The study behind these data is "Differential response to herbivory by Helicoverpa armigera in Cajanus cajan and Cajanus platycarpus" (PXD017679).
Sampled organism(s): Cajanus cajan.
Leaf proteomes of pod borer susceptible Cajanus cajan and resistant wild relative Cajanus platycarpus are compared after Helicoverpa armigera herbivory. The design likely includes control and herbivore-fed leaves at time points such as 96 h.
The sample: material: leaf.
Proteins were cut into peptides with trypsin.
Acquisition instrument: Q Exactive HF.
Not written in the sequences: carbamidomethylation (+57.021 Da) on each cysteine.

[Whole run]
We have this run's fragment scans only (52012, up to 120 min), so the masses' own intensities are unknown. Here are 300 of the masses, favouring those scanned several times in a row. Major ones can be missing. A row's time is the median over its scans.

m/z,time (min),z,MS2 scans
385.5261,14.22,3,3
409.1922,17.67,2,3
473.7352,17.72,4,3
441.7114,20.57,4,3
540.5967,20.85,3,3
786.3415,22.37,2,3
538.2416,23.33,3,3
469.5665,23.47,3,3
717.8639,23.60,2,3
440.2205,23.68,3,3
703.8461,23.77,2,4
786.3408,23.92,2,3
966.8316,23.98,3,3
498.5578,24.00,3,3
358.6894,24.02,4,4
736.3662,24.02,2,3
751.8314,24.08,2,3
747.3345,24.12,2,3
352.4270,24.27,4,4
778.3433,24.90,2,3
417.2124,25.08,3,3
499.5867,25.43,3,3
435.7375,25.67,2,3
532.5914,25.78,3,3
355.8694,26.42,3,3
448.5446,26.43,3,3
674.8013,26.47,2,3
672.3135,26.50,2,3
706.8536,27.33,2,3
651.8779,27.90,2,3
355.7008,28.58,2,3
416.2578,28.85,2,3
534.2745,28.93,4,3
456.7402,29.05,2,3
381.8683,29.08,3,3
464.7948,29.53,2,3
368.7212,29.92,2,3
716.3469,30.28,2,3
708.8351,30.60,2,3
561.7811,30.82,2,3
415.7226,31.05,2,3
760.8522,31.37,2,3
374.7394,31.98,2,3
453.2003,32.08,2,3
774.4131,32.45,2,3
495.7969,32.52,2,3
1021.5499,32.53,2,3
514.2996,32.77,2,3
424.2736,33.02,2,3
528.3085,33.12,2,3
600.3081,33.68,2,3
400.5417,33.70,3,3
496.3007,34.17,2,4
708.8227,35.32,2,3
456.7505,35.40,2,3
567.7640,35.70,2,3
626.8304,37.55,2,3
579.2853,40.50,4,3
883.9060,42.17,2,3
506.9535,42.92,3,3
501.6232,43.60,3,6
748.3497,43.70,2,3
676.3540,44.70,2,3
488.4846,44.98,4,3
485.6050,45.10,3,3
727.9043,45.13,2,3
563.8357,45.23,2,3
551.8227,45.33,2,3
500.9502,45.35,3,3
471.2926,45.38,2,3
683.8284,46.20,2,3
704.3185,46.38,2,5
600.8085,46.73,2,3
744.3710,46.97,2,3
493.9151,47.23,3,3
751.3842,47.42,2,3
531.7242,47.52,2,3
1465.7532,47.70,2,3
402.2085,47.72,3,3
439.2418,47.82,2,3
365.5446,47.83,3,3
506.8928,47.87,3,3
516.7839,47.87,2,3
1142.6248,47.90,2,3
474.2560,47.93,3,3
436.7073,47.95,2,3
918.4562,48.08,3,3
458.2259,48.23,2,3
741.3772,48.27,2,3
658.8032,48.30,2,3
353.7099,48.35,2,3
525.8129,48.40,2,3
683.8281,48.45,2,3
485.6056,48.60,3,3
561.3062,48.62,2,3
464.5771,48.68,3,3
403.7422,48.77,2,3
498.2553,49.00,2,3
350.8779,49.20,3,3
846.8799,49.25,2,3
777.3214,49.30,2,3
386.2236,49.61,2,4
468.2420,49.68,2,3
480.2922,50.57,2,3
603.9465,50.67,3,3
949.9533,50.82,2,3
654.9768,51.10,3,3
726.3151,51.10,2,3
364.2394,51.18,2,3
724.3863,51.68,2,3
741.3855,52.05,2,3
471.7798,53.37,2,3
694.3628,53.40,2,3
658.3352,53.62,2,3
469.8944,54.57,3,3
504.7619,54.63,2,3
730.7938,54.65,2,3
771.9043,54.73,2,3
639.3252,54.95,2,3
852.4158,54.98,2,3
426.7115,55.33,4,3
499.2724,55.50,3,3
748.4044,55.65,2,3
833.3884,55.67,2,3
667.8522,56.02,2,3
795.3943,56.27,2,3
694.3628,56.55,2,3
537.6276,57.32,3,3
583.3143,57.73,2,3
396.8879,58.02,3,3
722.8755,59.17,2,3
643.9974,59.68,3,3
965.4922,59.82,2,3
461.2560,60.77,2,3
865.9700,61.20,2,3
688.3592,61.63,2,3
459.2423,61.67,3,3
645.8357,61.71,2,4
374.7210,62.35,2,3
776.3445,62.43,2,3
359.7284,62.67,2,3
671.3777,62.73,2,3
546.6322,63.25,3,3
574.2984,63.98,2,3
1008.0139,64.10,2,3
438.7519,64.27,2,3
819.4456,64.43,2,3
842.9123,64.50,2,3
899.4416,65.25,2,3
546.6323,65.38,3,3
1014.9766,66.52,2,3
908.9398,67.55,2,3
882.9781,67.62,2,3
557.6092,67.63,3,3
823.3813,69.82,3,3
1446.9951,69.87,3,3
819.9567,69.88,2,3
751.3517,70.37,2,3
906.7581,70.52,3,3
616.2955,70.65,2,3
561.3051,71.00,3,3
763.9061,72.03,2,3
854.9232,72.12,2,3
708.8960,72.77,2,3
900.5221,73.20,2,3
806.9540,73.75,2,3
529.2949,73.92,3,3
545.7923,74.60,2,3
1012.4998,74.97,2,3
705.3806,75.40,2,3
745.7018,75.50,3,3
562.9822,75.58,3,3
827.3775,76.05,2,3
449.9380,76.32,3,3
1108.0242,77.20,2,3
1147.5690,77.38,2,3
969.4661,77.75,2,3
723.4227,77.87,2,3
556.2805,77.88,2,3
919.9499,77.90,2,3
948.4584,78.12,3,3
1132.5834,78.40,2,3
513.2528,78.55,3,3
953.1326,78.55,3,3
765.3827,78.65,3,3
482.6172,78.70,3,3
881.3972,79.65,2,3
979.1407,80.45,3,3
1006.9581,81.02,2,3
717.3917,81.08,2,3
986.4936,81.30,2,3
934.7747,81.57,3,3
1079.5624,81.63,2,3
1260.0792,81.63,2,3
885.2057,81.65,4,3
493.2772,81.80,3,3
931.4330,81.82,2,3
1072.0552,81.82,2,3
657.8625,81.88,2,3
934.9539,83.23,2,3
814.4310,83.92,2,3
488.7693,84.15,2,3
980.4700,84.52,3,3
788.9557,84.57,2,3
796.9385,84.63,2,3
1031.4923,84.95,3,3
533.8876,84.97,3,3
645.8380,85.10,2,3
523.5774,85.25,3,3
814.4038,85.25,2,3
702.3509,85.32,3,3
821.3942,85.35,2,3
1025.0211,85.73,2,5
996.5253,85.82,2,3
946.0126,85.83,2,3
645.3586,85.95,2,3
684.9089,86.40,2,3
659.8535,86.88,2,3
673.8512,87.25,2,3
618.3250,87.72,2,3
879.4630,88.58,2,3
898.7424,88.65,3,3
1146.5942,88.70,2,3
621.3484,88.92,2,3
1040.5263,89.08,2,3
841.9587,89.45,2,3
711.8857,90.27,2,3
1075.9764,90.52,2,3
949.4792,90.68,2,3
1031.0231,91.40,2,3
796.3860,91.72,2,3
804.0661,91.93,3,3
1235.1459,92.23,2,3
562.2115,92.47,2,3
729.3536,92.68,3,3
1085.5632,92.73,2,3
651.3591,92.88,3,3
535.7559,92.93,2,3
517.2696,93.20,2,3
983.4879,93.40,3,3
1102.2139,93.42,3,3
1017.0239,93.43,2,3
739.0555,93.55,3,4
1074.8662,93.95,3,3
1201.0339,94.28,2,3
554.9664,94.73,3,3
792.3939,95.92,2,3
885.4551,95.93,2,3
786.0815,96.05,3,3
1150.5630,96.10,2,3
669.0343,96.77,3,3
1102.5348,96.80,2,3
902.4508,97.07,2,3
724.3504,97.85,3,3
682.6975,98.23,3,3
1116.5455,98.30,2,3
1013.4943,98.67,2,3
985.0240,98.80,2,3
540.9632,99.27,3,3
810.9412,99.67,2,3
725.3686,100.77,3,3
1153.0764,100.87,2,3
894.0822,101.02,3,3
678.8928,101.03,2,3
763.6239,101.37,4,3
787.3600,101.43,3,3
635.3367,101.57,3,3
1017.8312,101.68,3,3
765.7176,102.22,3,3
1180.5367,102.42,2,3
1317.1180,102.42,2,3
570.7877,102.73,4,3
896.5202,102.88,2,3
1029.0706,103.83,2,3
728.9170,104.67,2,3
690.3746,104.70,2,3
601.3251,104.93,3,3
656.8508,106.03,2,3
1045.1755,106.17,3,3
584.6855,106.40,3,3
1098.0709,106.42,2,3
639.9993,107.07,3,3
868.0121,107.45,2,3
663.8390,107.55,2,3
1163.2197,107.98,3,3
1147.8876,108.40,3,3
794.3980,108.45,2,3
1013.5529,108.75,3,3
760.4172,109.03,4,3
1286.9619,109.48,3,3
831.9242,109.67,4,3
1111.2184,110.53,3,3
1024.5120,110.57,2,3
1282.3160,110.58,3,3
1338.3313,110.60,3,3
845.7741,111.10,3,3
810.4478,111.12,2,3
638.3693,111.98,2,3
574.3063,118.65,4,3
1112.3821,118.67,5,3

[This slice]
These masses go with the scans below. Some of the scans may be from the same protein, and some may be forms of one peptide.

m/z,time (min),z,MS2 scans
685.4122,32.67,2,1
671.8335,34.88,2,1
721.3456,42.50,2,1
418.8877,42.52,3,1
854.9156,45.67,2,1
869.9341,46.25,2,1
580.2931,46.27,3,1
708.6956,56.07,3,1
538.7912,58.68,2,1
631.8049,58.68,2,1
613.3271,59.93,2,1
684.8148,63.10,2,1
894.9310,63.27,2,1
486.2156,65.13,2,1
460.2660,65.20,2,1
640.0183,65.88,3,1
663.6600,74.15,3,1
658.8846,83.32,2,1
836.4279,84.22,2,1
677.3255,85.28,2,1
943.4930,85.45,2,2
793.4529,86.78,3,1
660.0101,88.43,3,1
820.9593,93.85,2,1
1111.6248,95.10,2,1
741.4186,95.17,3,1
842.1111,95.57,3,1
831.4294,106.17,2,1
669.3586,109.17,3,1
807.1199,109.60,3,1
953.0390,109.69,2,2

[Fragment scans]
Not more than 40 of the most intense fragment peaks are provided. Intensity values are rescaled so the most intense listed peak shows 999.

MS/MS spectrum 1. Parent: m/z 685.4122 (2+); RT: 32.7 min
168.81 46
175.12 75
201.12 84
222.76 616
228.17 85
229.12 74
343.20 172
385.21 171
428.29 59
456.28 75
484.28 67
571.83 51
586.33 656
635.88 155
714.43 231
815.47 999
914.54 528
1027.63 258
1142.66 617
ID: VKDLVTKPQVSR
Match confidence: very high
Annotation:
168.81 46 n/a
175.12 75 y1+
201.12 84 internal-VT
222.76 616 n/a
228.17 85 b2+
229.12 74 internal-DL
343.20 172 b3+
385.21 171 n/a
428.29 59 a4+
456.28 75 b4+
484.28 67 n/a
571.83 51 y10++
586.33 656 y5+
635.88 155 y11++
714.43 231 y6+
815.47 999 y7+
914.54 528 y8+
1027.63 258 y9+
1142.66 617 y10+

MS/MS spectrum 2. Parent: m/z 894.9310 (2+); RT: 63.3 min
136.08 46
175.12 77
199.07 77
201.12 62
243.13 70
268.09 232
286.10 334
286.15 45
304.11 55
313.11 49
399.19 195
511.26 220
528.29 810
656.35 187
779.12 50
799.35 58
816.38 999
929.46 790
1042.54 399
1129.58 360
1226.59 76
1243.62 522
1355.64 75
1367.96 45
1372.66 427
ID: DTSLENSLICQPQQR
Match confidence: very high
Annotation:
136.08 46 n/a
175.12 77 y1+
199.07 77 b2-H2O+
201.12 62 internal-SL
243.13 70 internal-LE
268.09 232 n/a
286.10 334 b3-H2O+
286.15 45 y2-NH3+
304.11 55 b3+
313.11 49 n/a
399.19 195 b4-H2O+
511.26 220 y4-NH3+
528.29 810 y4+
656.35 187 y5+
779.12 50 n/a
799.35 58 y6-NH3+
816.38 999 y6+
929.46 790 y7+
1042.54 399 y8+
1129.58 360 y9+
1226.59 76 y10-NH3+
1243.62 522 y10+
1355.64 75 y11-NH3+
1367.96 45 n/a
1372.66 427 y11+

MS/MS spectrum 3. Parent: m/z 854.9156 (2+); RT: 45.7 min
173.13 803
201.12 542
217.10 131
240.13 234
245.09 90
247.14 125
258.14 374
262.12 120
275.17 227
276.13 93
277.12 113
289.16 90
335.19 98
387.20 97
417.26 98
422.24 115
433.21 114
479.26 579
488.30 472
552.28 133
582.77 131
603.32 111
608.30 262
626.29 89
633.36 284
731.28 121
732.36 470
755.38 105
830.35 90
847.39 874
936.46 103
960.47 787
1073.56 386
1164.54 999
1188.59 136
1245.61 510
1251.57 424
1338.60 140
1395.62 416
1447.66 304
ID: unassigned

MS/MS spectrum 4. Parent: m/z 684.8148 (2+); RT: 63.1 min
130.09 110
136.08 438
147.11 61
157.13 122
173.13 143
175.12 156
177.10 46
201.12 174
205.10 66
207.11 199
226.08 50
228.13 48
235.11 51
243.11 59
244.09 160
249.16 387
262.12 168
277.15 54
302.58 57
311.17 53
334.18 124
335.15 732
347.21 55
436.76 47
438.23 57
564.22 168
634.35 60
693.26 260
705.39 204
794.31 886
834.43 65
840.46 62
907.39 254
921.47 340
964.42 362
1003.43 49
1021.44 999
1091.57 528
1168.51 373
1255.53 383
ID: ISFGGLTENDCR
Match confidence: very high
Annotation:
130.09 110 n/a
136.08 438 n/a
147.11 61 n/a
157.13 122 n/a
173.13 143 a2+
175.12 156 y1+
177.10 46 internal-FG-CO
201.12 174 b2+
205.10 66 internal-FG
207.11 199 internal-SF-CO
226.08 50 internal-EN-H2O
228.13 48 internal-GGL
235.11 51 internal-SF
243.11 59 n/a
244.09 160 internal-EN
249.16 387 n/a
262.12 168 internal-FGG
277.15 54 n/a
302.58 57 n/a
311.17 53 n/a
334.18 124 n/a
335.15 732 y2+
347.21 55 n/a
436.76 47 n/a
438.23 57 n/a
564.22 168 y4+
634.35 60 n/a
693.26 260 y5+
705.39 204 n/a
794.31 886 y6+
834.43 65 n/a
840.46 62 n/a
907.39 254 y7+
921.47 340 n/a
964.42 362 y8+
1003.43 49 y9-H2O+
1021.44 999 y9+
1091.57 528 n/a
1168.51 373 y10+
1255.53 383 y11+

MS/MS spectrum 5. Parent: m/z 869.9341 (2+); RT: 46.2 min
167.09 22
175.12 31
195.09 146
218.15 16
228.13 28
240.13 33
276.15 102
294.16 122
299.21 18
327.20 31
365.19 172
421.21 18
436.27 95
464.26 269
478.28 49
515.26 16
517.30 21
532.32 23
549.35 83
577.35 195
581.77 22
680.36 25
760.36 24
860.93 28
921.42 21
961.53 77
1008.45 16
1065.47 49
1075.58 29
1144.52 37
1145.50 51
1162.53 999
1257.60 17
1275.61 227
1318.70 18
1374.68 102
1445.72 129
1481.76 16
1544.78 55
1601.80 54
ID: HGVAVIPGSACGSSGNLR
Match confidence: very high
Annotation:
167.09 22 a2+
175.12 31 y1+
195.09 146 b2+
218.15 16 n/a
228.13 28 internal-NL
240.13 33 n/a
276.15 102 b3-H2O+
294.16 122 b3+
299.21 18 n/a
327.20 31 internal-GVAV
365.19 172 b4+
421.21 18 n/a
436.27 95 a5+
464.26 269 b5+
478.28 49 n/a
515.26 16 n/a
517.30 21 n/a
532.32 23 n/a
549.35 83 a6+
577.35 195 b6+
581.77 22 y12++
680.36 25 n/a
760.36 24 n/a
860.93 28 precursor-H2O++
921.42 21 y9+
961.53 77 n/a
1008.45 16 y10+
1065.47 49 y11+
1075.58 29 n/a
1144.52 37 y12-H2O+
1145.50 51 y12-NH3+
1162.53 999 y12+
1257.60 17 y13-H2O+
1275.61 227 y13+
1318.70 18 n/a
1374.68 102 y14+
1445.72 129 y15+
1481.76 16 n/a
1544.78 55 y16+
1601.80 54 y17+

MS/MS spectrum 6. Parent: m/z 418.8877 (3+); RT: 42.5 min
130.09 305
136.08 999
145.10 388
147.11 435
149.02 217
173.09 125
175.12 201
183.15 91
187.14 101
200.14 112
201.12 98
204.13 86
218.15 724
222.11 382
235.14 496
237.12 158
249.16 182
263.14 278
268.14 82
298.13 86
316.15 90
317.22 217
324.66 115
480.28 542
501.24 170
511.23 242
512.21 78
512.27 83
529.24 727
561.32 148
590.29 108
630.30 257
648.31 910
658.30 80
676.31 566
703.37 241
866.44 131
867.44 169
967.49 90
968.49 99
ID: ERENFVYVAK
Match confidence: very high
Annotation:
130.09 305 y1-NH3+
136.08 999 Imm-Y
145.10 388 n/a
147.11 435 y1+
149.02 217 n/a
173.09 125 n/a
175.12 201 n/a
183.15 91 n/a
187.14 101 n/a
200.14 112 y2-H2O+
201.12 98 y2-NH3+
204.13 86 n/a
218.15 724 y2+
222.11 382 n/a
235.14 496 internal-VY-CO
237.12 158 n/a
249.16 182 n/a
263.14 278 internal-VY
268.14 82 b2-H2O+
298.13 86 n/a
316.15 90 n/a
317.22 217 y3+
324.66 115 n/a
480.28 542 y4+
501.24 170 a4+
511.23 242 b4-H2O+
512.21 78 b4-NH3+
512.27 83 n/a
529.24 727 b4+
561.32 148 n/a
590.29 108 n/a
630.30 257 n/a
648.31 910 a5+
658.30 80 b5-H2O+
676.31 566 b5+
703.37 241 n/a
866.44 131 n/a
867.44 169 n/a
967.49 90 n/a
968.49 99 n/a

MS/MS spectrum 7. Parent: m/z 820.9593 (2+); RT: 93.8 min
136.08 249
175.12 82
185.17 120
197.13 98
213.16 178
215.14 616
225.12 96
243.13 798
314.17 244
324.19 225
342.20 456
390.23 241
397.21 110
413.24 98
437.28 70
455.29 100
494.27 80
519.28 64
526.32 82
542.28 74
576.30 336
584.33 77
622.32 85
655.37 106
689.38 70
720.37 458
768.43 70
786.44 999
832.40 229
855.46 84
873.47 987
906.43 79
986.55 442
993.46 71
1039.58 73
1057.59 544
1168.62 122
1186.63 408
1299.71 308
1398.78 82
ID: EIVLEALSPLGEGSVK
Match confidence: very high
Annotation:
136.08 249 n/a
175.12 82 n/a
185.17 120 internal-IV-CO
197.13 98 n/a
213.16 178 internal-IV
215.14 616 a2+
225.12 96 b2-H2O+
243.13 798 b2+
314.17 244 internal-LEA
324.19 225 b3-H2O+
342.20 456 b3+
390.23 241 y4+
397.21 110 internal-PLGE
413.24 98 internal-VLEA
437.28 70 b4-H2O+
455.29 100 b4+
494.27 80 n/a
519.28 64 y5+
526.32 82 n/a
542.28 74 n/a
576.30 336 y6+
584.33 77 b5+
622.32 85 n/a
655.37 106 b6+
689.38 70 y7+
720.37 458 n/a
768.43 70 y8-H2O+
786.44 999 y8+
832.40 229 n/a
855.46 84 y9-H2O+
873.47 987 y9+
906.43 79 n/a
986.55 442 y10+
993.46 71 n/a
1039.58 73 y11-H2O+
1057.59 544 y11+
1168.62 122 y12-H2O+
1186.63 408 y12+
1299.71 308 y13+
1398.78 82 y14+

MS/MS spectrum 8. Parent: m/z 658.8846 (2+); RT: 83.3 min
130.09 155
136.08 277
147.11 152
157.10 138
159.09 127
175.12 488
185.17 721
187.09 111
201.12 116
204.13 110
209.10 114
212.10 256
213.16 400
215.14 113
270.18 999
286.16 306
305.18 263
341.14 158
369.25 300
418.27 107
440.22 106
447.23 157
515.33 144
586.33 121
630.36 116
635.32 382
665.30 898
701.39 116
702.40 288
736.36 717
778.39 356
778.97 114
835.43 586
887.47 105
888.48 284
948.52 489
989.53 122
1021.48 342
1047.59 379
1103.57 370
ID: GVIVLVTGCLTGK
Match confidence: very high
Annotation:
130.09 155 y1-NH3+
136.08 277 n/a
147.11 152 y1+
157.10 138 b2+
159.09 127 n/a
175.12 488 n/a
185.17 721 internal-VI-CO
187.09 111 n/a
201.12 116 internal-VT
204.13 110 y2+
209.10 114 n/a
212.10 256 n/a
213.16 400 internal-VI
215.14 113 internal-LT
270.18 999 b3+
286.16 306 n/a
305.18 263 y3+
341.14 158 n/a
369.25 300 b4+
418.27 107 y4+
440.22 106 n/a
447.23 157 n/a
515.33 144 n/a
586.33 121 n/a
630.36 116 n/a
635.32 382 y6+
665.30 898 n/a
701.39 116 n/a
702.40 288 n/a
736.36 717 y7+
778.39 356 n/a
778.97 114 n/a
835.43 586 y8+
887.47 105 n/a
888.48 284 n/a
948.52 489 y9+
989.53 122 n/a
1021.48 342 n/a
1047.59 379 y10+
1103.57 370 n/a

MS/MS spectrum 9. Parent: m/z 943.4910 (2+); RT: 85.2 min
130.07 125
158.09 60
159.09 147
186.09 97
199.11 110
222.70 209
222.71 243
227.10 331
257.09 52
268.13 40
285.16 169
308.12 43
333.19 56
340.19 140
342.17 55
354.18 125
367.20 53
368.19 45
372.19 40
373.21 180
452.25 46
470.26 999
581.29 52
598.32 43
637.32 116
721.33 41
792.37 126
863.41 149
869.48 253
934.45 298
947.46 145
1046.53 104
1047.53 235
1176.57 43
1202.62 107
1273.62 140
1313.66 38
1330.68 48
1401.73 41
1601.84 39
ID: NAVSLAQGVVYWQPPEK
Match confidence: very high
Annotation:
130.07 125 n/a
158.09 60 a2+
159.09 147 Imm-W
186.09 97 b2+
199.11 110 internal-PE-CO
222.70 209 n/a
222.71 243 n/a
227.10 331 internal-PE
257.09 52 n/a
268.13 40 b3-NH3+
285.16 169 b3+
308.12 43 n/a
333.19 56 n/a
340.19 140 n/a
342.17 55 n/a
354.18 125 b4-H2O+
367.20 53 n/a
368.19 45 n/a
372.19 40 b4+
373.21 180 y3+
452.25 46 y4-H2O+
470.26 999 y4+
581.29 52 y5-NH3+
598.32 43 y5+
637.32 116 n/a
721.33 41 n/a
792.37 126 n/a
863.41 149 n/a
869.48 253 n/a
934.45 298 n/a
947.46 145 y7+
1046.53 104 y8+
1047.53 235 n/a
1176.57 43 n/a
1202.62 107 y10+
1273.62 140 n/a
1313.66 38 y11-NH3+
1330.68 48 y11+
1401.73 41 n/a
1601.84 39 y14+

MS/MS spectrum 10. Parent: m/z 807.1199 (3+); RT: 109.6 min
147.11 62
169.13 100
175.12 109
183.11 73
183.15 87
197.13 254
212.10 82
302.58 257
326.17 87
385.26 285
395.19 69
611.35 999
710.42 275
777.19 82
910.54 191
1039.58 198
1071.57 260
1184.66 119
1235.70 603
ID: ESGLKLELSNIPVESLVPEPLR
Match confidence: high
Annotation:
147.11 62 n/a
169.13 100 internal-PV-CO
175.12 109 y1+
183.11 73 n/a
183.15 87 n/a
197.13 254 internal-PV
212.10 82 n/a
302.58 257 n/a
326.17 87 internal-PVE
385.26 285 y3+
395.19 69 n/a
611.35 999 y5+
710.42 275 y6+
777.19 82 n/a
910.54 191 y8+
1039.58 198 y9+
1071.57 260 b10+
1184.66 119 b11+
1235.70 603 y11+

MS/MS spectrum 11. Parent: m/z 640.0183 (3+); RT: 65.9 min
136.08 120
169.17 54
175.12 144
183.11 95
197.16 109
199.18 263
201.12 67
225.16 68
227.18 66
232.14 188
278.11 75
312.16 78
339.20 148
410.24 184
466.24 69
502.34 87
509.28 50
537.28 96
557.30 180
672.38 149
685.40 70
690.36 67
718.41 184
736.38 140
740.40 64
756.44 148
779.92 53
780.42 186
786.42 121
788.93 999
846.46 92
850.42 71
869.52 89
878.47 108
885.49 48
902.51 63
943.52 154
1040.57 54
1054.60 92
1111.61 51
ID: LLDPPRDAPPQSELLTR
Match confidence: very high
Annotation:
136.08 120 n/a
169.17 54 n/a
175.12 144 y1+
183.11 95 n/a
197.16 109 n/a
199.18 263 a2+
201.12 67 n/a
225.16 68 n/a
227.18 66 b2+
232.14 188 n/a
278.11 75 n/a
312.16 78 n/a
339.20 148 n/a
410.24 184 n/a
466.24 69 internal-DPPR
502.34 87 y4+
509.28 50 n/a
537.28 96 internal-PPRDA
557.30 180 n/a
672.38 149 n/a
685.40 70 n/a
690.36 67 n/a
718.41 184 y6+
736.38 140 n/a
740.40 64 y13++
756.44 148 n/a
779.92 53 y14-H2O++
780.42 186 y14-NH3++
786.42 121 n/a
788.93 999 y14++
846.46 92 n/a
850.42 71 n/a
869.52 89 n/a
878.47 108 b8+
885.49 48 n/a
902.51 63 n/a
943.52 154 y8+
1040.57 54 y9+
1054.60 92 n/a
1111.61 51 y10+

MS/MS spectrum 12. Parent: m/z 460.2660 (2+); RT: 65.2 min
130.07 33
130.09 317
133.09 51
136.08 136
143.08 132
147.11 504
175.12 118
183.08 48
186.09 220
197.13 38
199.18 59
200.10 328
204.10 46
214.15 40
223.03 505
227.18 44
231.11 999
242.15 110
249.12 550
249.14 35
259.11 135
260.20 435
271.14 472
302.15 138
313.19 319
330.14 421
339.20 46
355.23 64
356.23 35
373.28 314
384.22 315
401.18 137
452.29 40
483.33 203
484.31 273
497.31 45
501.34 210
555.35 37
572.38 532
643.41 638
ID: EFAAQLLK
Match confidence: very high
Annotation:
130.07 33 n/a
130.09 317 y1-NH3+
133.09 51 n/a
136.08 136 n/a
143.08 132 internal-AA
147.11 504 y1+
175.12 118 n/a
183.08 48 n/a
186.09 220 n/a
197.13 38 n/a
199.18 59 internal-LL-CO
200.10 328 internal-AQ
204.10 46 n/a
214.15 40 internal-QL-CO
223.03 505 n/a
227.18 44 internal-LL
231.11 999 n/a
242.15 110 internal-QL
249.12 550 a2+
249.14 35 n/a
259.11 135 b2-H2O+
260.20 435 y2+
271.14 472 internal-AAQ
302.15 138 n/a
313.19 319 internal-AQL
330.14 421 b3-H2O+
339.20 46 n/a
355.23 64 internal-QLL
356.23 35 n/a
373.28 314 y3+
384.22 315 internal-AAQL
401.18 137 b4-H2O+
452.29 40 n/a
483.33 203 y4-H2O+
484.31 273 y4-NH3+
497.31 45 n/a
501.34 210 y4+
555.35 37 y5-NH3+
572.38 532 y5+
643.41 638 y6+

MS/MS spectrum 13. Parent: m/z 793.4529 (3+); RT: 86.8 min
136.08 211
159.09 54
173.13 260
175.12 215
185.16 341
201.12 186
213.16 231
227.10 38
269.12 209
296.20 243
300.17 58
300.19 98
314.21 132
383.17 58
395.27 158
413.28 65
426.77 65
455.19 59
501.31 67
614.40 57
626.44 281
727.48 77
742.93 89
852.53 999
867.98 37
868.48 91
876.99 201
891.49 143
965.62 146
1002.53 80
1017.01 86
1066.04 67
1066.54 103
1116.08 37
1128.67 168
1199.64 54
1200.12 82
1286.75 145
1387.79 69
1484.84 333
ID: LVTVVNPGNPTGTYIPEPLLKR
Match confidence: very high
Annotation:
136.08 211 Imm-Y
159.09 54 n/a
173.13 260 internal-VT-CO
175.12 215 y1+
185.16 341 a2+
201.12 186 internal-VT
213.16 231 b2+
227.10 38 internal-PE
269.12 209 internal-NPG
296.20 243 b3-H2O+
300.17 58 n/a
300.19 98 internal-VTV
314.21 132 b3+
383.17 58 internal-NPGN
395.27 158 b4-H2O+
413.28 65 b4+
426.77 65 y7++
455.19 59 n/a
501.31 67 n/a
614.40 57 n/a
626.44 281 y5+
727.48 77 n/a
742.93 89 y13++
852.53 999 y7+
867.98 37 y16-H2O++
868.48 91 y16-NH3++
876.99 201 y16++
891.49 143 n/a
965.62 146 y8+
1002.53 80 n/a
1017.01 86 n/a
1066.04 67 n/a
1066.54 103 n/a
1116.08 37 n/a
1128.67 168 y9+
1199.64 54 n/a
1200.12 82 n/a
1286.75 145 y11+
1387.79 69 y12+
1484.84 333 y13+

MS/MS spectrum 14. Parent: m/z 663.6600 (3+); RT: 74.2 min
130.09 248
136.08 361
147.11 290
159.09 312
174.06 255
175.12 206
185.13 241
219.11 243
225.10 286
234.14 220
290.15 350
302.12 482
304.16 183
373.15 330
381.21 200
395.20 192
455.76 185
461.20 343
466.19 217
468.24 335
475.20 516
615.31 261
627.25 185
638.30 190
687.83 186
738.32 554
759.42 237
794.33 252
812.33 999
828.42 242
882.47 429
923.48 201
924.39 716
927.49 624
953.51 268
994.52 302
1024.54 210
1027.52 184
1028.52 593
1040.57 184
ID: HSCIEANHIVNVFSFSK
Match confidence: very high
Annotation:
130.09 248 y1-NH3+
136.08 361 n/a
147.11 290 y1+
159.09 312 n/a
174.06 255 n/a
175.12 206 n/a
185.13 241 n/a
219.11 243 n/a
225.10 286 b2+
234.14 220 y2+
290.15 350 n/a
302.12 482 n/a
304.16 183 n/a
373.15 330 n/a
381.21 200 y3+
395.20 192 n/a
455.76 185 n/a
461.20 343 n/a
466.19 217 b8-H2O++
468.24 335 y4+
475.20 516 b8++
615.31 261 y5+
627.25 185 b5+
638.30 190 b11++
687.83 186 b12++
738.32 554 n/a
759.42 237 n/a
794.33 252 b7-H2O+
812.33 999 b7+
828.42 242 y7+
882.47 429 n/a
923.48 201 n/a
924.39 716 n/a
927.49 624 y8+
953.51 268 n/a
994.52 302 n/a
1024.54 210 n/a
1027.52 184 n/a
1028.52 593 n/a
1040.57 184 y9+

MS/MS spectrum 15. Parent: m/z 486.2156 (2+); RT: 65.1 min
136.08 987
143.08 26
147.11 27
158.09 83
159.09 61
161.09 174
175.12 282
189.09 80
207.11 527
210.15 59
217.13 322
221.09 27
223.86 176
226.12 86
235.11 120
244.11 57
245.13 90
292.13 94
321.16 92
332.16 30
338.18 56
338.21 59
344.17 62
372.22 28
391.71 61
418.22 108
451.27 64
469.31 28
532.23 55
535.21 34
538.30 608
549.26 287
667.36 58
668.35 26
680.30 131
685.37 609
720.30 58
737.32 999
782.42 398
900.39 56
ID: AYGMMGWR
Match confidence: very high
Annotation:
136.08 987 Imm-Y
143.08 26 n/a
147.11 27 n/a
158.09 83 y1-NH3+
159.09 61 Imm-W
161.09 174 n/a
175.12 282 y1+
189.09 80 n/a
207.11 527 a2+
210.15 59 n/a
217.13 322 n/a
221.09 27 internal-YG
223.86 176 n/a
226.12 86 n/a
235.11 120 b2+
244.11 57 internal-GW
245.13 90 n/a
292.13 94 b3+
321.16 92 n/a
332.16 30 n/a
338.18 56 n/a
338.21 59 n/a
344.17 62 y2-NH3+
372.22 28 n/a
391.71 61 n/a
418.22 108 y3+
451.27 64 n/a
469.31 28 n/a
532.23 55 y4-NH3+
535.21 34 n/a
538.30 608 n/a
549.26 287 y4+
667.36 58 n/a
668.35 26 n/a
680.30 131 y5+
685.37 609 n/a
720.30 58 y6-NH3+
737.32 999 y6+
782.42 398 n/a
900.39 56 y7+

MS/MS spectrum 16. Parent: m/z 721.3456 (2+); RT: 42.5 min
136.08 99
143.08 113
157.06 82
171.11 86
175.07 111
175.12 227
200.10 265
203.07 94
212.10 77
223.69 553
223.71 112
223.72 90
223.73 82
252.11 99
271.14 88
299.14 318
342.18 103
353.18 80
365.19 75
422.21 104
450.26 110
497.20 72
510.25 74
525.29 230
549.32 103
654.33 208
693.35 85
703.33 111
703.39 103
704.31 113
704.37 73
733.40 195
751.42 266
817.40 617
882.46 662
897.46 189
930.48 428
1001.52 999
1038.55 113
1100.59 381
ID: SDSNGVMTTVTTTK
Match confidence: high
Annotation:
136.08 99 n/a
143.08 113 n/a
157.06 82 n/a
171.11 86 n/a
175.07 111 a2+
175.12 227 n/a
200.10 265 n/a
203.07 94 b2+
212.10 77 n/a
223.69 553 n/a
223.71 112 n/a
223.72 90 n/a
223.73 82 n/a
252.11 99 n/a
271.14 88 internal-NGV
299.14 318 n/a
342.18 103 n/a
353.18 80 n/a
365.19 75 n/a
422.21 104 n/a
450.26 110 y4+
497.20 72 n/a
510.25 74 n/a
525.29 230 n/a
549.32 103 y5+
654.33 208 n/a
693.35 85 n/a
703.33 111 n/a
703.39 103 n/a
704.31 113 n/a
704.37 73 n/a
733.40 195 n/a
751.42 266 y7+
817.40 617 n/a
882.46 662 y8+
897.46 189 n/a
930.48 428 n/a
1001.52 999 n/a
1038.55 113 y10+
1100.59 381 n/a
Further peaks fit a co-eluting peptide: AAAQVAIYEHNVR/2 at m/z 721.38, with 143.08 = b2+; 175.12 = y1+; 342.18 = b4+; 525.29 = y4+; 654.33 = y5+; 817.40 = y6+; 930.48 = y7+; 1001.52 = y8+; 1100.59 = y9+

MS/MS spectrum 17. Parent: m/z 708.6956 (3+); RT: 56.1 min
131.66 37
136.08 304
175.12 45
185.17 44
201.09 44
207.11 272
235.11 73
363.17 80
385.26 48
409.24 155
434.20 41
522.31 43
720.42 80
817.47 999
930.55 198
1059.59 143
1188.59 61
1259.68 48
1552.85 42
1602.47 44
ID: AYQAASTTAEAELPPTHPIR
Match confidence: very high
Annotation:
131.66 37 n/a
136.08 304 Imm-Y
175.12 45 y1+
185.17 44 n/a
201.09 44 internal-AE
207.11 272 a2+
235.11 73 b2+
363.17 80 b3+
385.26 48 y3+
409.24 155 y7++
434.20 41 b4+
522.31 43 y4+
720.42 80 y6+
817.47 999 y7+
930.55 198 y8+
1059.59 143 y9+
1188.59 61 n/a
1259.68 48 y11+
1552.85 42 n/a
1602.47 44 n/a

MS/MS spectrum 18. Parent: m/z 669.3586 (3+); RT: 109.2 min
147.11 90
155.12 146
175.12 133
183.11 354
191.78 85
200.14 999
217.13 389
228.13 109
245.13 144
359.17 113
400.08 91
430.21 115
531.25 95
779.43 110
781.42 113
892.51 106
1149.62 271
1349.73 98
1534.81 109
ID: NLPFNATVEQLEEVFKK
Match confidence: high
Annotation:
147.11 90 y1+
155.12 146 n/a
175.12 133 n/a
183.11 354 n/a
191.78 85 n/a
200.14 999 a2+
217.13 389 internal-PF-CO
228.13 109 b2+
245.13 144 internal-PF
359.17 113 internal-PFN
400.08 91 n/a
430.21 115 internal-PFNA
531.25 95 internal-PFNAT
779.43 110 y6+
781.42 113 n/a
892.51 106 y7+
1149.62 271 y9+
1349.73 98 y11+
1534.81 109 y13+

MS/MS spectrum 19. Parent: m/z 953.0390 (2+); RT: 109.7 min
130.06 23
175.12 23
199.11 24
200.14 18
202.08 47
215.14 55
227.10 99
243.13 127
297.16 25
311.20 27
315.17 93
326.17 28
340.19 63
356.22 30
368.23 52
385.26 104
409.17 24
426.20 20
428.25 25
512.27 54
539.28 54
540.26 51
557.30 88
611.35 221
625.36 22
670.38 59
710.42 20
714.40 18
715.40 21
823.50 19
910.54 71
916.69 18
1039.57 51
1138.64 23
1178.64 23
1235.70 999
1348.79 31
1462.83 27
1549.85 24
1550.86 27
Compared with scan 10, this peptide measures about 514.27 Da lighter. Shared peaks include that scan's y1+, y3+, y5+, y6+, y8+, y9+ and y11+. Moved by the same mass: scan 10's b10+ to 557.30 (b5+ here), b11+ to 670.38 (b6+ here).
ID: LELSNIPVESLVPEPLR
Match confidence: very high
Annotation:
130.06 23 n/a
175.12 23 y1+
199.11 24 internal-PE-CO
200.14 18 n/a
202.08 47 internal-SN
215.14 55 a2+
227.10 99 internal-PE
243.13 127 b2+
297.16 25 internal-LSN-H2O
311.20 27 n/a
315.17 93 internal-LSN
326.17 28 internal-PVE
340.19 63 internal-EPL
356.22 30 b3+
368.23 52 y3-NH3+
385.26 104 y3+
409.17 24 n/a
426.20 20 n/a
428.25 25 internal-LSNI
512.27 54 n/a
539.28 54 b5-H2O+
540.26 51 b5-NH3+
557.30 88 b5+
611.35 221 y5+
625.36 22 internal-PVESLV
670.38 59 b6+
710.42 20 y6+
714.40 18 n/a
715.40 21 n/a
823.50 19 y7+
910.54 71 y8+
916.69 18 n/a
1039.57 51 y9+
1138.64 23 y10+
1178.64 23 b11-NH3+
1235.70 999 y11+
1348.79 31 y12+
1462.83 27 y13+
1549.85 24 y14+
1550.86 27 y14+ M+1

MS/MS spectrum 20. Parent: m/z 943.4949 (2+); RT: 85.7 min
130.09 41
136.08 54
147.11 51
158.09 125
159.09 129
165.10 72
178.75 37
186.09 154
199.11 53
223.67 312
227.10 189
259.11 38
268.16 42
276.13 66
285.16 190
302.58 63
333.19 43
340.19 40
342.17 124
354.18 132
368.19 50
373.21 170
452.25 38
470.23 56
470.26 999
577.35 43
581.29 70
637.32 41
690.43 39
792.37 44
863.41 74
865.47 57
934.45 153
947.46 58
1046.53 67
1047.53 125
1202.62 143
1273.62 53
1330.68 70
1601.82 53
The same precursor as scan 9. Recurring here: scan 9's b3+, y3+, y4+, y7+, y8+, y10+, y11+ and y14+.
ID: NAVSLAQGVVYWQPPEK
Match confidence: very high
Annotation:
130.09 41 y1-NH3+
136.08 54 Imm-Y
147.11 51 y1+
158.09 125 a2+
159.09 129 Imm-W
165.10 72 n/a
178.75 37 n/a
186.09 154 b2+
199.11 53 internal-PE-CO
223.67 312 n/a
227.10 189 internal-PE
259.11 38 n/a
268.16 42 n/a
276.13 66 n/a
285.16 190 b3+
302.58 63 n/a
333.19 43 n/a
340.19 40 n/a
342.17 124 n/a
354.18 132 b4-H2O+
368.19 50 n/a
373.21 170 y3+
452.25 38 y4-H2O+
470.23 56 n/a
470.26 999 y4+
577.35 43 n/a
581.29 70 y5-NH3+
637.32 41 n/a
690.43 39 n/a
792.37 44 n/a
863.41 74 n/a
865.47 57 n/a
934.45 153 n/a
947.46 58 y7+
1046.53 67 y8+
1047.53 125 n/a
1202.62 143 y10+
1273.62 53 n/a
1330.68 70 y11+
1601.82 53 y14+

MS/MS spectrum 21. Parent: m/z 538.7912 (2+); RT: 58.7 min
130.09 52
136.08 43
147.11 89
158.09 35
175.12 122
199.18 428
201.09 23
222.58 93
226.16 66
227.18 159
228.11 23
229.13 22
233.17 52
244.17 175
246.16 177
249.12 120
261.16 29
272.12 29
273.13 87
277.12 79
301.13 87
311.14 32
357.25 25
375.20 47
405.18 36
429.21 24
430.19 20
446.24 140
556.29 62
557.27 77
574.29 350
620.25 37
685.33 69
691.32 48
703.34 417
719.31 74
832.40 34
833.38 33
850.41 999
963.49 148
ID: LLFEQAEAR
Match confidence: very high
Annotation:
130.09 52 n/a
136.08 43 n/a
147.11 89 n/a
158.09 35 y1-NH3+
175.12 122 y1+
199.18 428 a2+
201.09 23 internal-AE
222.58 93 n/a
226.16 66 n/a
227.18 159 b2+
228.11 23 n/a
229.13 22 y2-NH3+
233.17 52 internal-LF-CO
244.17 175 n/a
246.16 177 y2+
249.12 120 internal-FE-CO
261.16 29 internal-LF
272.12 29 internal-AEA
273.13 87 n/a
277.12 79 internal-FE
301.13 87 n/a
311.14 32 n/a
357.25 25 n/a
375.20 47 y3+
405.18 36 internal-FEQ
429.21 24 y4-NH3+
430.19 20 n/a
446.24 140 y4+
556.29 62 y5-H2O+
557.27 77 y5-NH3+
574.29 350 y5+
620.25 37 n/a
685.33 69 y6-H2O+
691.32 48 n/a
703.34 417 y6+
719.31 74 n/a
832.40 34 y7-H2O+
833.38 33 y7-NH3+
850.41 999 y7+
963.49 148 y8+

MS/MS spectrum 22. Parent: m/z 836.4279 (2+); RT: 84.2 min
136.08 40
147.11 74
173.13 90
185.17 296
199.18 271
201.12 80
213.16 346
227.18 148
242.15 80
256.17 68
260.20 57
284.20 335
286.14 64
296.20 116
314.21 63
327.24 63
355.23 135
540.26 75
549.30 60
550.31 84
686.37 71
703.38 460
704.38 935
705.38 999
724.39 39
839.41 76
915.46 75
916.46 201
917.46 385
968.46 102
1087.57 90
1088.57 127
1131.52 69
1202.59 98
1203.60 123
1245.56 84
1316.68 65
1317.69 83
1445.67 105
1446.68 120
ID: IISLNYEDYTAEIK
Match confidence: very high
Annotation:
136.08 40 Imm-Y
147.11 74 y1+
173.13 90 n/a
185.17 296 n/a
199.18 271 a2+
201.12 80 n/a
213.16 346 n/a
227.18 148 b2+
242.15 80 n/a
256.17 68 n/a
260.20 57 y2+
284.20 335 n/a
286.14 64 n/a
296.20 116 b3-H2O+
314.21 63 b3+
327.24 63 n/a
355.23 135 n/a
540.26 75 n/a
549.30 60 n/a
550.31 84 n/a
686.37 71 n/a
703.38 460 n/a
704.38 935 n/a
705.38 999 n/a
724.39 39 y6+
839.41 76 y7+
915.46 75 n/a
916.46 201 n/a
917.46 385 n/a
968.46 102 y8+
1087.57 90 n/a
1088.57 127 n/a
1131.52 69 y9+
1202.59 98 n/a
1203.60 123 n/a
1245.56 84 y10+
1316.68 65 n/a
1317.69 83 n/a
1445.67 105 y12+
1446.68 120 y12+ M+1

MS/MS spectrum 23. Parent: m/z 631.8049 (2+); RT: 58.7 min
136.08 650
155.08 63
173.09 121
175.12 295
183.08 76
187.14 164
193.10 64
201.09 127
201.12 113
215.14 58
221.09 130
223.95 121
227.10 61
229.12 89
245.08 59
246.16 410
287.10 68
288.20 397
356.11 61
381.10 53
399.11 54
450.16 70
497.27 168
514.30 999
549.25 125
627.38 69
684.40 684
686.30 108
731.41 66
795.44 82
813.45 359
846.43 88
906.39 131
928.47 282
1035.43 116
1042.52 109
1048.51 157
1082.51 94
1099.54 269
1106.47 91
ID: YGNDEGIPELR
Match confidence: very high
Annotation:
136.08 650 Imm-Y
155.08 63 n/a
173.09 121 n/a
175.12 295 y1+
183.08 76 n/a
187.14 164 n/a
193.10 64 a2+
201.09 127 n/a
201.12 113 n/a
215.14 58 n/a
221.09 130 b2+
223.95 121 n/a
227.10 61 internal-PE
229.12 89 n/a
245.08 59 internal-DE
246.16 410 n/a
287.10 68 internal-GND
288.20 397 y2+
356.11 61 n/a
381.10 53 n/a
399.11 54 n/a
450.16 70 b4+
497.27 168 y4-NH3+
514.30 999 y4+
549.25 125 n/a
627.38 69 y5+
684.40 684 y6+
686.30 108 n/a
731.41 66 n/a
795.44 82 y7-H2O+
813.45 359 y7+
846.43 88 n/a
906.39 131 n/a
928.47 282 y8+
1035.43 116 n/a
1042.52 109 y9+
1048.51 157 n/a
1082.51 94 y10-NH3+
1099.54 269 y10+
1106.47 91 n/a

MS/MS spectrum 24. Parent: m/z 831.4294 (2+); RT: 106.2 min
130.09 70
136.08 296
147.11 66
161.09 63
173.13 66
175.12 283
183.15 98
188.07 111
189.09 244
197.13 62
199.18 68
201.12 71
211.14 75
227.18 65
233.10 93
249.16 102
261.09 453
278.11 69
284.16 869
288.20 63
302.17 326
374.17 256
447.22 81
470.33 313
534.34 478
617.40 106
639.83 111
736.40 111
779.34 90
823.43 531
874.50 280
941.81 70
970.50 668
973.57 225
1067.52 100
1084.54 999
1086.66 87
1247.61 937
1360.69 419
ID: TSILYNFSSDFVLR
Match confidence: very high
Annotation:
130.09 70 n/a
136.08 296 Imm-Y
147.11 66 n/a
161.09 63 a2+
173.13 66 internal-SI-CO
175.12 283 y1+
183.15 98 n/a
188.07 111 n/a
189.09 244 b2+
197.13 62 n/a
199.18 68 internal-IL-CO
201.12 71 internal-SI
211.14 75 n/a
227.18 65 internal-IL
233.10 93 n/a
249.16 102 n/a
261.09 453 n/a
278.11 69 internal-YN
284.16 869 b3-H2O+
288.20 63 y2+
302.17 326 b3+
374.17 256 n/a
447.22 81 n/a
470.33 313 n/a
534.34 478 y4+
617.40 106 n/a
639.83 111 n/a
736.40 111 y6+
779.34 90 n/a
823.43 531 y7+
874.50 280 n/a
941.81 70 n/a
970.50 668 y8+
973.57 225 n/a
1067.52 100 y9-NH3+
1084.54 999 y9+
1086.66 87 n/a
1247.61 937 y10+
1360.69 419 y11+

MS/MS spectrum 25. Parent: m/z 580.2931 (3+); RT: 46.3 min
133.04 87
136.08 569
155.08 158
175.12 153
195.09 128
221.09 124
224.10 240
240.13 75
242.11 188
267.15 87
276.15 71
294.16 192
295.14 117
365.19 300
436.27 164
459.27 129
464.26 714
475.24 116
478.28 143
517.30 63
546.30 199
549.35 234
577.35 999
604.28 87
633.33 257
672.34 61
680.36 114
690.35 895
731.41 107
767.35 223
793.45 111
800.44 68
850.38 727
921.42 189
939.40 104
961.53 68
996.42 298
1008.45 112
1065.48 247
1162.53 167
Same neutral mass as scan 5, at another charge and at about the same time. The peaks in common include scan 5's b4+, b5+, b6+, y1+, y9+, y10+, y11+ and y12+.
ID: HGVAVIPGSACGSSGNLR
Match confidence: very high
Annotation:
133.04 87 Imm-C(cam)
136.08 569 n/a
155.08 158 internal-PG
175.12 153 y1+
195.09 128 b2+
221.09 124 n/a
224.10 240 internal-PGS-H2O
240.13 75 n/a
242.11 188 internal-PGS
267.15 87 n/a
276.15 71 b3-H2O+
294.16 192 b3+
295.14 117 n/a
365.19 300 b4+
436.27 164 a5+
459.27 129 y4+
464.26 714 b5+
475.24 116 n/a
478.28 143 n/a
517.30 63 n/a
546.30 199 y5+
549.35 234 a6+
577.35 999 b6+
604.28 87 n/a
633.33 257 y6+
672.34 61 y7-H2O+
680.36 114 n/a
690.35 895 y7+
731.41 107 n/a
767.35 223 n/a
793.45 111 n/a
800.44 68 b9-H2O+
850.38 727 y8+
921.42 189 y9+
939.40 104 n/a
961.53 68 n/a
996.42 298 n/a
1008.45 112 y10+
1065.48 247 y11+
1162.53 167 y12+
Further peaks fit a co-eluting peptide: YGGDYEWNR/2 at m/z 580.24, with 221.09 = b2+; 475.24 = y3+; 604.28 = y4+; 767.35 = y5+; 939.40 = y7+; 996.42 = y8+

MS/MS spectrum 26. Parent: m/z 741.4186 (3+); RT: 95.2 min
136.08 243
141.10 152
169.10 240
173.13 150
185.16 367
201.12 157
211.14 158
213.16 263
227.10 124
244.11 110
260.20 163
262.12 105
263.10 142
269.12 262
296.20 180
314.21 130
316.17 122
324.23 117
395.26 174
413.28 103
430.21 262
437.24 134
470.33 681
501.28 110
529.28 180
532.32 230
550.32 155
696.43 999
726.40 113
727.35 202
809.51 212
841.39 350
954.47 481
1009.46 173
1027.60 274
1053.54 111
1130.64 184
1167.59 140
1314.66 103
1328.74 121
Relative to scan 13, the neutral mass is about 156.10 Da lighter. The peaks in common include scan 13's b2+, b3+ and b4+. Shifted by that mass: scan 13's y5+ to 470.33 (y4+ here), y7+ to 696.43 (y6+ here), y8+ to 809.51 (y7+ here), y11+ to 1130.64 (y10+ here), y13+ to 1328.74 (y12+ here).
ID: LVTVVNPGNPTGTYIPEPLLK
Match confidence: high
Annotation:
136.08 243 Imm-Y
141.10 152 n/a
169.10 240 n/a
173.13 150 internal-VT-CO
185.16 367 a2+
201.12 157 internal-VT
211.14 158 internal-IP
213.16 263 b2+
227.10 124 internal-PE
244.11 110 n/a
260.20 163 y2+
262.12 105 n/a
263.10 142 n/a
269.12 262 internal-NPG
296.20 180 b3-H2O+
314.21 130 b3+
316.17 122 n/a
324.23 117 internal-PLL
395.26 174 b4-H2O+
413.28 103 b4+
430.21 262 n/a
437.24 134 internal-IPEP
470.33 681 y4+
501.28 110 n/a
529.28 180 n/a
532.32 230 n/a
550.32 155 internal-PEPLL
696.43 999 y6+
726.40 113 n/a
727.35 202 n/a
809.51 212 y7+
841.39 350 n/a
954.47 481 n/a
1009.46 173 n/a
1027.60 274 n/a
1053.54 111 n/a
1130.64 184 y10+
1167.59 140 n/a
1314.66 103 n/a
1328.74 121 y12+

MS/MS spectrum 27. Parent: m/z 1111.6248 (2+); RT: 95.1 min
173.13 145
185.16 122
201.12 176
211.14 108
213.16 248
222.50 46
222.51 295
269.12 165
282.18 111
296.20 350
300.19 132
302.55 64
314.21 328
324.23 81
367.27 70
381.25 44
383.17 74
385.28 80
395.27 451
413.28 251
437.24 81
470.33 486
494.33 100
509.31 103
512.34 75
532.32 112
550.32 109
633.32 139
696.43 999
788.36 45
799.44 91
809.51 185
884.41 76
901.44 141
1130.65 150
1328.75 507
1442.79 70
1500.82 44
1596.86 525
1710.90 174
The same neutral mass as scan 26, at another charge and at about the same time. Shared peaks include that scan's b2+, b3+, b4+, y4+, y6+, y7+, y10+ and y12+.
ID: LVTVVNPGNPTGTYIPEPLLK
Match confidence: very high
Annotation:
173.13 145 internal-VT-CO
185.16 122 a2+
201.12 176 internal-VT
211.14 108 internal-IP
213.16 248 b2+
222.50 46 n/a
222.51 295 n/a
269.12 165 internal-NPG
282.18 111 internal-VTV-H2O
296.20 350 b3-H2O+
300.19 132 internal-VTV
302.55 64 n/a
314.21 328 b3+
324.23 81 internal-PLL
367.27 70 n/a
381.25 44 n/a
383.17 74 internal-NPGN
385.28 80 a4+
395.27 451 b4-H2O+
413.28 251 b4+
437.24 81 internal-IPEP
470.33 486 y4+
494.33 100 b5-H2O+
509.31 103 n/a
512.34 75 b5+
532.32 112 n/a
550.32 109 internal-PEPLL
633.32 139 internal-PTGTYI
696.43 999 y6+
788.36 45 n/a
799.44 91 n/a
809.51 185 y7+
884.41 76 n/a
901.44 141 n/a
1130.65 150 y10+
1328.75 507 y12+
1442.79 70 y13+
1500.82 44 n/a
1596.86 525 y15+
1710.90 174 y16+

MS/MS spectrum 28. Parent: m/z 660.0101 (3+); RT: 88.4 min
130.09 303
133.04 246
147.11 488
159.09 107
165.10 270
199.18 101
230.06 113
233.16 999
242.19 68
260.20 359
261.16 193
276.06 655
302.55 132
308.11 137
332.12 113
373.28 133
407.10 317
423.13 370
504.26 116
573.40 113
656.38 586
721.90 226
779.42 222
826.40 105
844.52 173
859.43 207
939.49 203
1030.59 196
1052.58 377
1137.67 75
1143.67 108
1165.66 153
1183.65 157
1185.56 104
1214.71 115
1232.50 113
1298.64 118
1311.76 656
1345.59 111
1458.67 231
ID: IFCDMPALADRDSILLK
Match confidence: very high
Annotation:
130.09 303 y1-NH3+
133.04 246 Imm-C(cam)
147.11 488 y1+
159.09 107 n/a
165.10 270 n/a
199.18 101 n/a
230.06 113 n/a
233.16 999 a2+
242.19 68 y2-H2O+
260.20 359 y2+
261.16 193 b2+
276.06 655 internal-CD
302.55 132 n/a
308.11 137 internal-FC
332.12 113 n/a
373.28 133 y3+
407.10 317 internal-CDM
423.13 370 internal-FCD
504.26 116 n/a
573.40 113 y5+
656.38 586 y12++
721.90 226 y13++
779.42 222 y14++
826.40 105 n/a
844.52 173 y7+
859.43 207 y15++
939.49 203 n/a
1030.59 196 y9+
1052.58 377 n/a
1137.67 75 n/a
1143.67 108 y10+
1165.66 153 n/a
1183.65 157 n/a
1185.56 104 n/a
1214.71 115 y11+
1232.50 113 n/a
1298.64 118 n/a
1311.76 656 y12+
1345.59 111 n/a
1458.67 231 n/a

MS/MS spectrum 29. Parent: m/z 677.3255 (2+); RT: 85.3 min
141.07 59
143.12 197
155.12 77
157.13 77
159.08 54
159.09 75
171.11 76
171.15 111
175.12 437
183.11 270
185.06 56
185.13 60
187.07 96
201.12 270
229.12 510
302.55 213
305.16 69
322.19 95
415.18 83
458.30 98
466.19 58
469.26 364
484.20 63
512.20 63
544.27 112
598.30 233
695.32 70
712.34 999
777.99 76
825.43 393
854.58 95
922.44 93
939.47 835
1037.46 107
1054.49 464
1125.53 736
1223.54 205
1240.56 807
ID: IDADNLNEFFR
Match confidence: very high
Annotation:
141.07 59 n/a
143.12 197 n/a
155.12 77 n/a
157.13 77 n/a
159.08 54 internal-DA-CO
159.09 75 n/a
171.11 76 n/a
171.15 111 n/a
175.12 437 y1+
183.11 270 n/a
185.06 56 n/a
185.13 60 n/a
187.07 96 internal-DA
201.12 270 a2+
229.12 510 b2+
302.55 213 n/a
305.16 69 y2-NH3+
322.19 95 y2+
415.18 83 b4+
458.30 98 n/a
466.19 58 n/a
469.26 364 y3+
484.20 63 n/a
512.20 63 b5-NH3+
544.27 112 n/a
598.30 233 y4+
695.32 70 y5-NH3+
712.34 999 y5+
777.99 76 n/a
825.43 393 y6+
854.58 95 n/a
922.44 93 y7-NH3+
939.47 835 y7+
1037.46 107 y8-NH3+
1054.49 464 y8+
1125.53 736 y9+
1223.54 205 y10-NH3+
1240.56 807 y10+

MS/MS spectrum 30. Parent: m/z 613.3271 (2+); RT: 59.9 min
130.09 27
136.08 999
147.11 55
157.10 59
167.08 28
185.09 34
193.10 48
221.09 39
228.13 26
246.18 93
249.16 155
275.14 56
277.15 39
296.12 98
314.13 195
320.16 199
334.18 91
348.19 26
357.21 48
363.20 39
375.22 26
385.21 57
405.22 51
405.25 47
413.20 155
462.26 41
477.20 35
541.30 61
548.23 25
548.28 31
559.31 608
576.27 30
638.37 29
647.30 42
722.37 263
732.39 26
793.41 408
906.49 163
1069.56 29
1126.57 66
ID: VGYIAYPSEVK
Match confidence: very high
Annotation:
130.09 27 y1-NH3+
136.08 999 Imm-Y
147.11 55 y1+
157.10 59 b2+
167.08 28 internal-PS-H2O
185.09 34 internal-PS
193.10 48 internal-GY-CO
221.09 39 internal-GY
228.13 26 n/a
246.18 93 y2+
249.16 155 internal-YI-CO
275.14 56 n/a
277.15 39 internal-YI
296.12 98 internal-PSE-H2O
314.13 195 internal-PSE
320.16 199 b3+
334.18 91 internal-GYI
348.19 26 internal-YIA
357.21 48 y3-H2O+
363.20 39 n/a
375.22 26 y3+
385.21 57 n/a
405.22 51 internal-GYIA
405.25 47 n/a
413.20 155 internal-PSEV
462.26 41 y4+
477.20 35 internal-YPSE
541.30 61 y5-H2O+
548.23 25 n/a
548.28 31 n/a
559.31 608 y5+
576.27 30 n/a
638.37 29 n/a
647.30 42 n/a
722.37 263 y6+
732.39 26 n/a
793.41 408 y7+
906.49 163 y8+
1069.56 29 y9+
1126.57 66 y10+

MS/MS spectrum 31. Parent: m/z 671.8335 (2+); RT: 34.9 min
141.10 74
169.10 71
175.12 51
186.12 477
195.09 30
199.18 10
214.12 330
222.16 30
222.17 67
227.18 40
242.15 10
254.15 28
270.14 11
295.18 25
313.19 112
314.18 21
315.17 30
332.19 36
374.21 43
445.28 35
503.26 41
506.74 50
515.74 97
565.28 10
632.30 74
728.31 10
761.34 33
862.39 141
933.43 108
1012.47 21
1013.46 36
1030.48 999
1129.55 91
ID: NVVPATEEEAQR
Match confidence: very high
Annotation:
141.10 74 internal-PA-CO
169.10 71 internal-PA
175.12 51 y1+
186.12 477 a2+
195.09 30 n/a
199.18 10 n/a
214.12 330 b2+
222.16 30 n/a
222.17 67 n/a
227.18 40 n/a
242.15 10 n/a
254.15 28 n/a
270.14 11 internal-PAT
295.18 25 b3-H2O+
313.19 112 b3+
314.18 21 n/a
315.17 30 n/a
332.19 36 n/a
374.21 43 y3+
445.28 35 n/a
503.26 41 y4+
506.74 50 y9-H2O++
515.74 97 y9++
565.28 10 y10++
632.30 74 y5+
728.31 10 n/a
761.34 33 y6+
862.39 141 y7+
933.43 108 y8+
1012.47 21 y9-H2O+
1013.46 36 y9-NH3+
1030.48 999 y9+
1129.55 91 y10+

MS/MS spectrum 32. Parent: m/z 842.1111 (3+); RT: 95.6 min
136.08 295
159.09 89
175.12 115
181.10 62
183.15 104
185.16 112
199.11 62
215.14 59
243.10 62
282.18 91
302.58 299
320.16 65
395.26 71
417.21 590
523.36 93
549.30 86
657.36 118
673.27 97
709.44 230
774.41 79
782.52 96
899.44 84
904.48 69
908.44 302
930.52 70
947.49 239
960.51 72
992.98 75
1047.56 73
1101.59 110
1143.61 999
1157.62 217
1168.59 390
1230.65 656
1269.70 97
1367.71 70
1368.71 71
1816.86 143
ID: KPIALWPGMYHSPVTTALWEAR
Match confidence: high
Annotation:
136.08 295 Imm-Y
159.09 89 Imm-W
175.12 115 y1+
181.10 62 n/a
183.15 104 n/a
185.16 112 n/a
199.11 62 n/a
215.14 59 n/a
243.10 62 n/a
282.18 91 internal-PIA
302.58 299 n/a
320.16 65 n/a
395.26 71 internal-PIAL
417.21 590 n/a
523.36 93 b5+
549.30 86 n/a
657.36 118 n/a
673.27 97 internal-PGMYHS
709.44 230 b6+
774.41 79 n/a
782.52 96 n/a
899.44 84 y16-H2O++
904.48 69 n/a
908.44 302 y16++
930.52 70 n/a
947.49 239 y8+
960.51 72 n/a
992.98 75 y17-NH3++
1047.56 73 n/a
1101.59 110 n/a
1143.61 999 y10+
1157.62 217 b10+
1168.59 390 n/a
1230.65 656 y11+
1269.70 97 n/a
1367.71 70 y12+
1368.71 71 y12+ M+1
1816.86 143 n/a

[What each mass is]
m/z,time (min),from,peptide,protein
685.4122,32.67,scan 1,VKDLVTKPQVSR,Aspartate aminotransferase (A0A151SU34)
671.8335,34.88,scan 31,NVVPATEEEAQR,HotDog ACOT-type domain-containing protein (A0A151TAR8)
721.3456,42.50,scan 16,SDSNGVMTTVTTTK,Ras GTPase-activating protein-binding protein 1 (A0A151SPE4)
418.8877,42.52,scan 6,ERENFVYVAK,14-3-3-like protein C (A0A151RT49)
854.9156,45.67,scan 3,no label,-
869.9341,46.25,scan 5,HGVAVIPGSACGSSGNLR,Aspartate aminotransferase (A0A151SU34)
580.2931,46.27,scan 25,HGVAVIPGSACGSSGNLR,Aspartate aminotransferase (A0A151SU34)
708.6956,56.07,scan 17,AYQAASTTAEAELPPTHPIR,14-3-3-like protein C (A0A151RT49)
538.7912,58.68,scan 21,LLFEQAEAR,HotDog ACOT-type domain-containing protein (A0A151TAR8)
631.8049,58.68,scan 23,YGNDEGIPELR,Aspartate aminotransferase (A0A151SU34)
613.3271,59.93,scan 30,VGYIAYPSEVK,Aspartate aminotransferase (A0A151SU34)
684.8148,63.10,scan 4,ISFGGLTENDCR,Aspartate aminotransferase (A0A151SU34)
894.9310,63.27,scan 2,DTSLENSLICQPQQR,HotDog ACOT-type domain-containing protein (A0A151TAR8)
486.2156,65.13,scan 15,AYGMMGWR,Aspartate aminotransferase (A0A151SU34)
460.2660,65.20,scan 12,EFAAQLLK,Aspartate aminotransferase (A0A151SU34)
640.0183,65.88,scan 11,LLDPPRDAPPQSELLTR,HotDog ACOT-type domain-containing protein (A0A151TAR8)
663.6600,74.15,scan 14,HSCIEANHIVNVFSFSK,Aspartate aminotransferase (A0A151SU34)
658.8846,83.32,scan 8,GVIVLVTGCLTGK,Ras GTPase-activating protein-binding protein 1 (A0A151SPE4)
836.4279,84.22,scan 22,IISLNYEDYTAEIK,Ras GTPase-activating protein-binding protein 1 (A0A151SPE4)
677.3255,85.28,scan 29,IDADNLNEFFR,HotDog ACOT-type domain-containing protein (A0A151TAR8)
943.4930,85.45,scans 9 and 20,NAVSLAQGVVYWQPPEK,Aspartate aminotransferase (A0A151SU34)
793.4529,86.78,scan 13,LVTVVNPGNPTGTYIPEPLLKR,Aspartate aminotransferase (A0A151SU34)
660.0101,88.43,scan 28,IFCDMPALADRDSILLK,HotDog ACOT-type domain-containing protein (A0A151TAR8)
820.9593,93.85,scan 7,EIVLEALSPLGEGSVK,Aspartate aminotransferase (A0A151SU34)
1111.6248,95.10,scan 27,LVTVVNPGNPTGTYIPEPLLK,Aspartate aminotransferase (A0A151SU34)
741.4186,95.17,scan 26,LVTVVNPGNPTGTYIPEPLLK,Aspartate aminotransferase (A0A151SU34)
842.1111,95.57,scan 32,KPIALWPGMYHSPVTTALWEAR,HotDog ACOT-type domain-containing protein (A0A151TAR8)
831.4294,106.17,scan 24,TSILYNFSSDFVLR,HotDog ACOT-type domain-containing protein (A0A151TAR8)
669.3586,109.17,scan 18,NLPFNATVEQLEEVFKK,Ras GTPase-activating protein-binding protein 1 (A0A151SPE4)
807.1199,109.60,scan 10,ESGLKLELSNIPVESLVPEPLR,Homoserine dehydrogenase catalytic domain-containing protein (A0A151SQY2)
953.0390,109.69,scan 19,LELSNIPVESLVPEPLR,Homoserine dehydrogenase catalytic domain-containing protein (A0A151SQY2)

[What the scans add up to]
- Scans 1, 4, 5, 7, 9, 12, 13, 14, 15, 20, 23, 25, 26, 27 and 30: 12 peptides of Aspartate aminotransferase (KK1_013742, A0A151SU34). These scans cover residues 31-47, 52-74, 168-189, 217-260, 300-315 and 346-375 of its 395 residues.
- Scans 2, 11, 21, 24, 28, 29, 31 and 32: 8 peptides of HotDog ACOT-type domain-containing protein (KK1_018722, A0A151TAR8). These scans cover residues 38-59, 66-82, 89-102, 231-239, 271-302, 415-426 and 431-441 of its 442 residues.
- Scans 6 and 17: 2 peptides of 14-3-3-like protein C (KK1_032731, A0A151RT49). These scans cover residues 6-15 and 159-178 of its 250 residues.
- Scans 8, 16, 18 and 22: 4 peptides of Ras GTPase-activating protein-binding protein 1 (KK1_002949, A0A151SPE4). These scans cover residues 47-60, 66-79, 90-102 and 308-324 of its 460 residues.
- Scans 10 and 19: 2 peptides of Homoserine dehydrogenase catalytic domain-containing protein (KK1_003400, A0A151SQY2). These scans cover residues 20-41 of its 150 residues.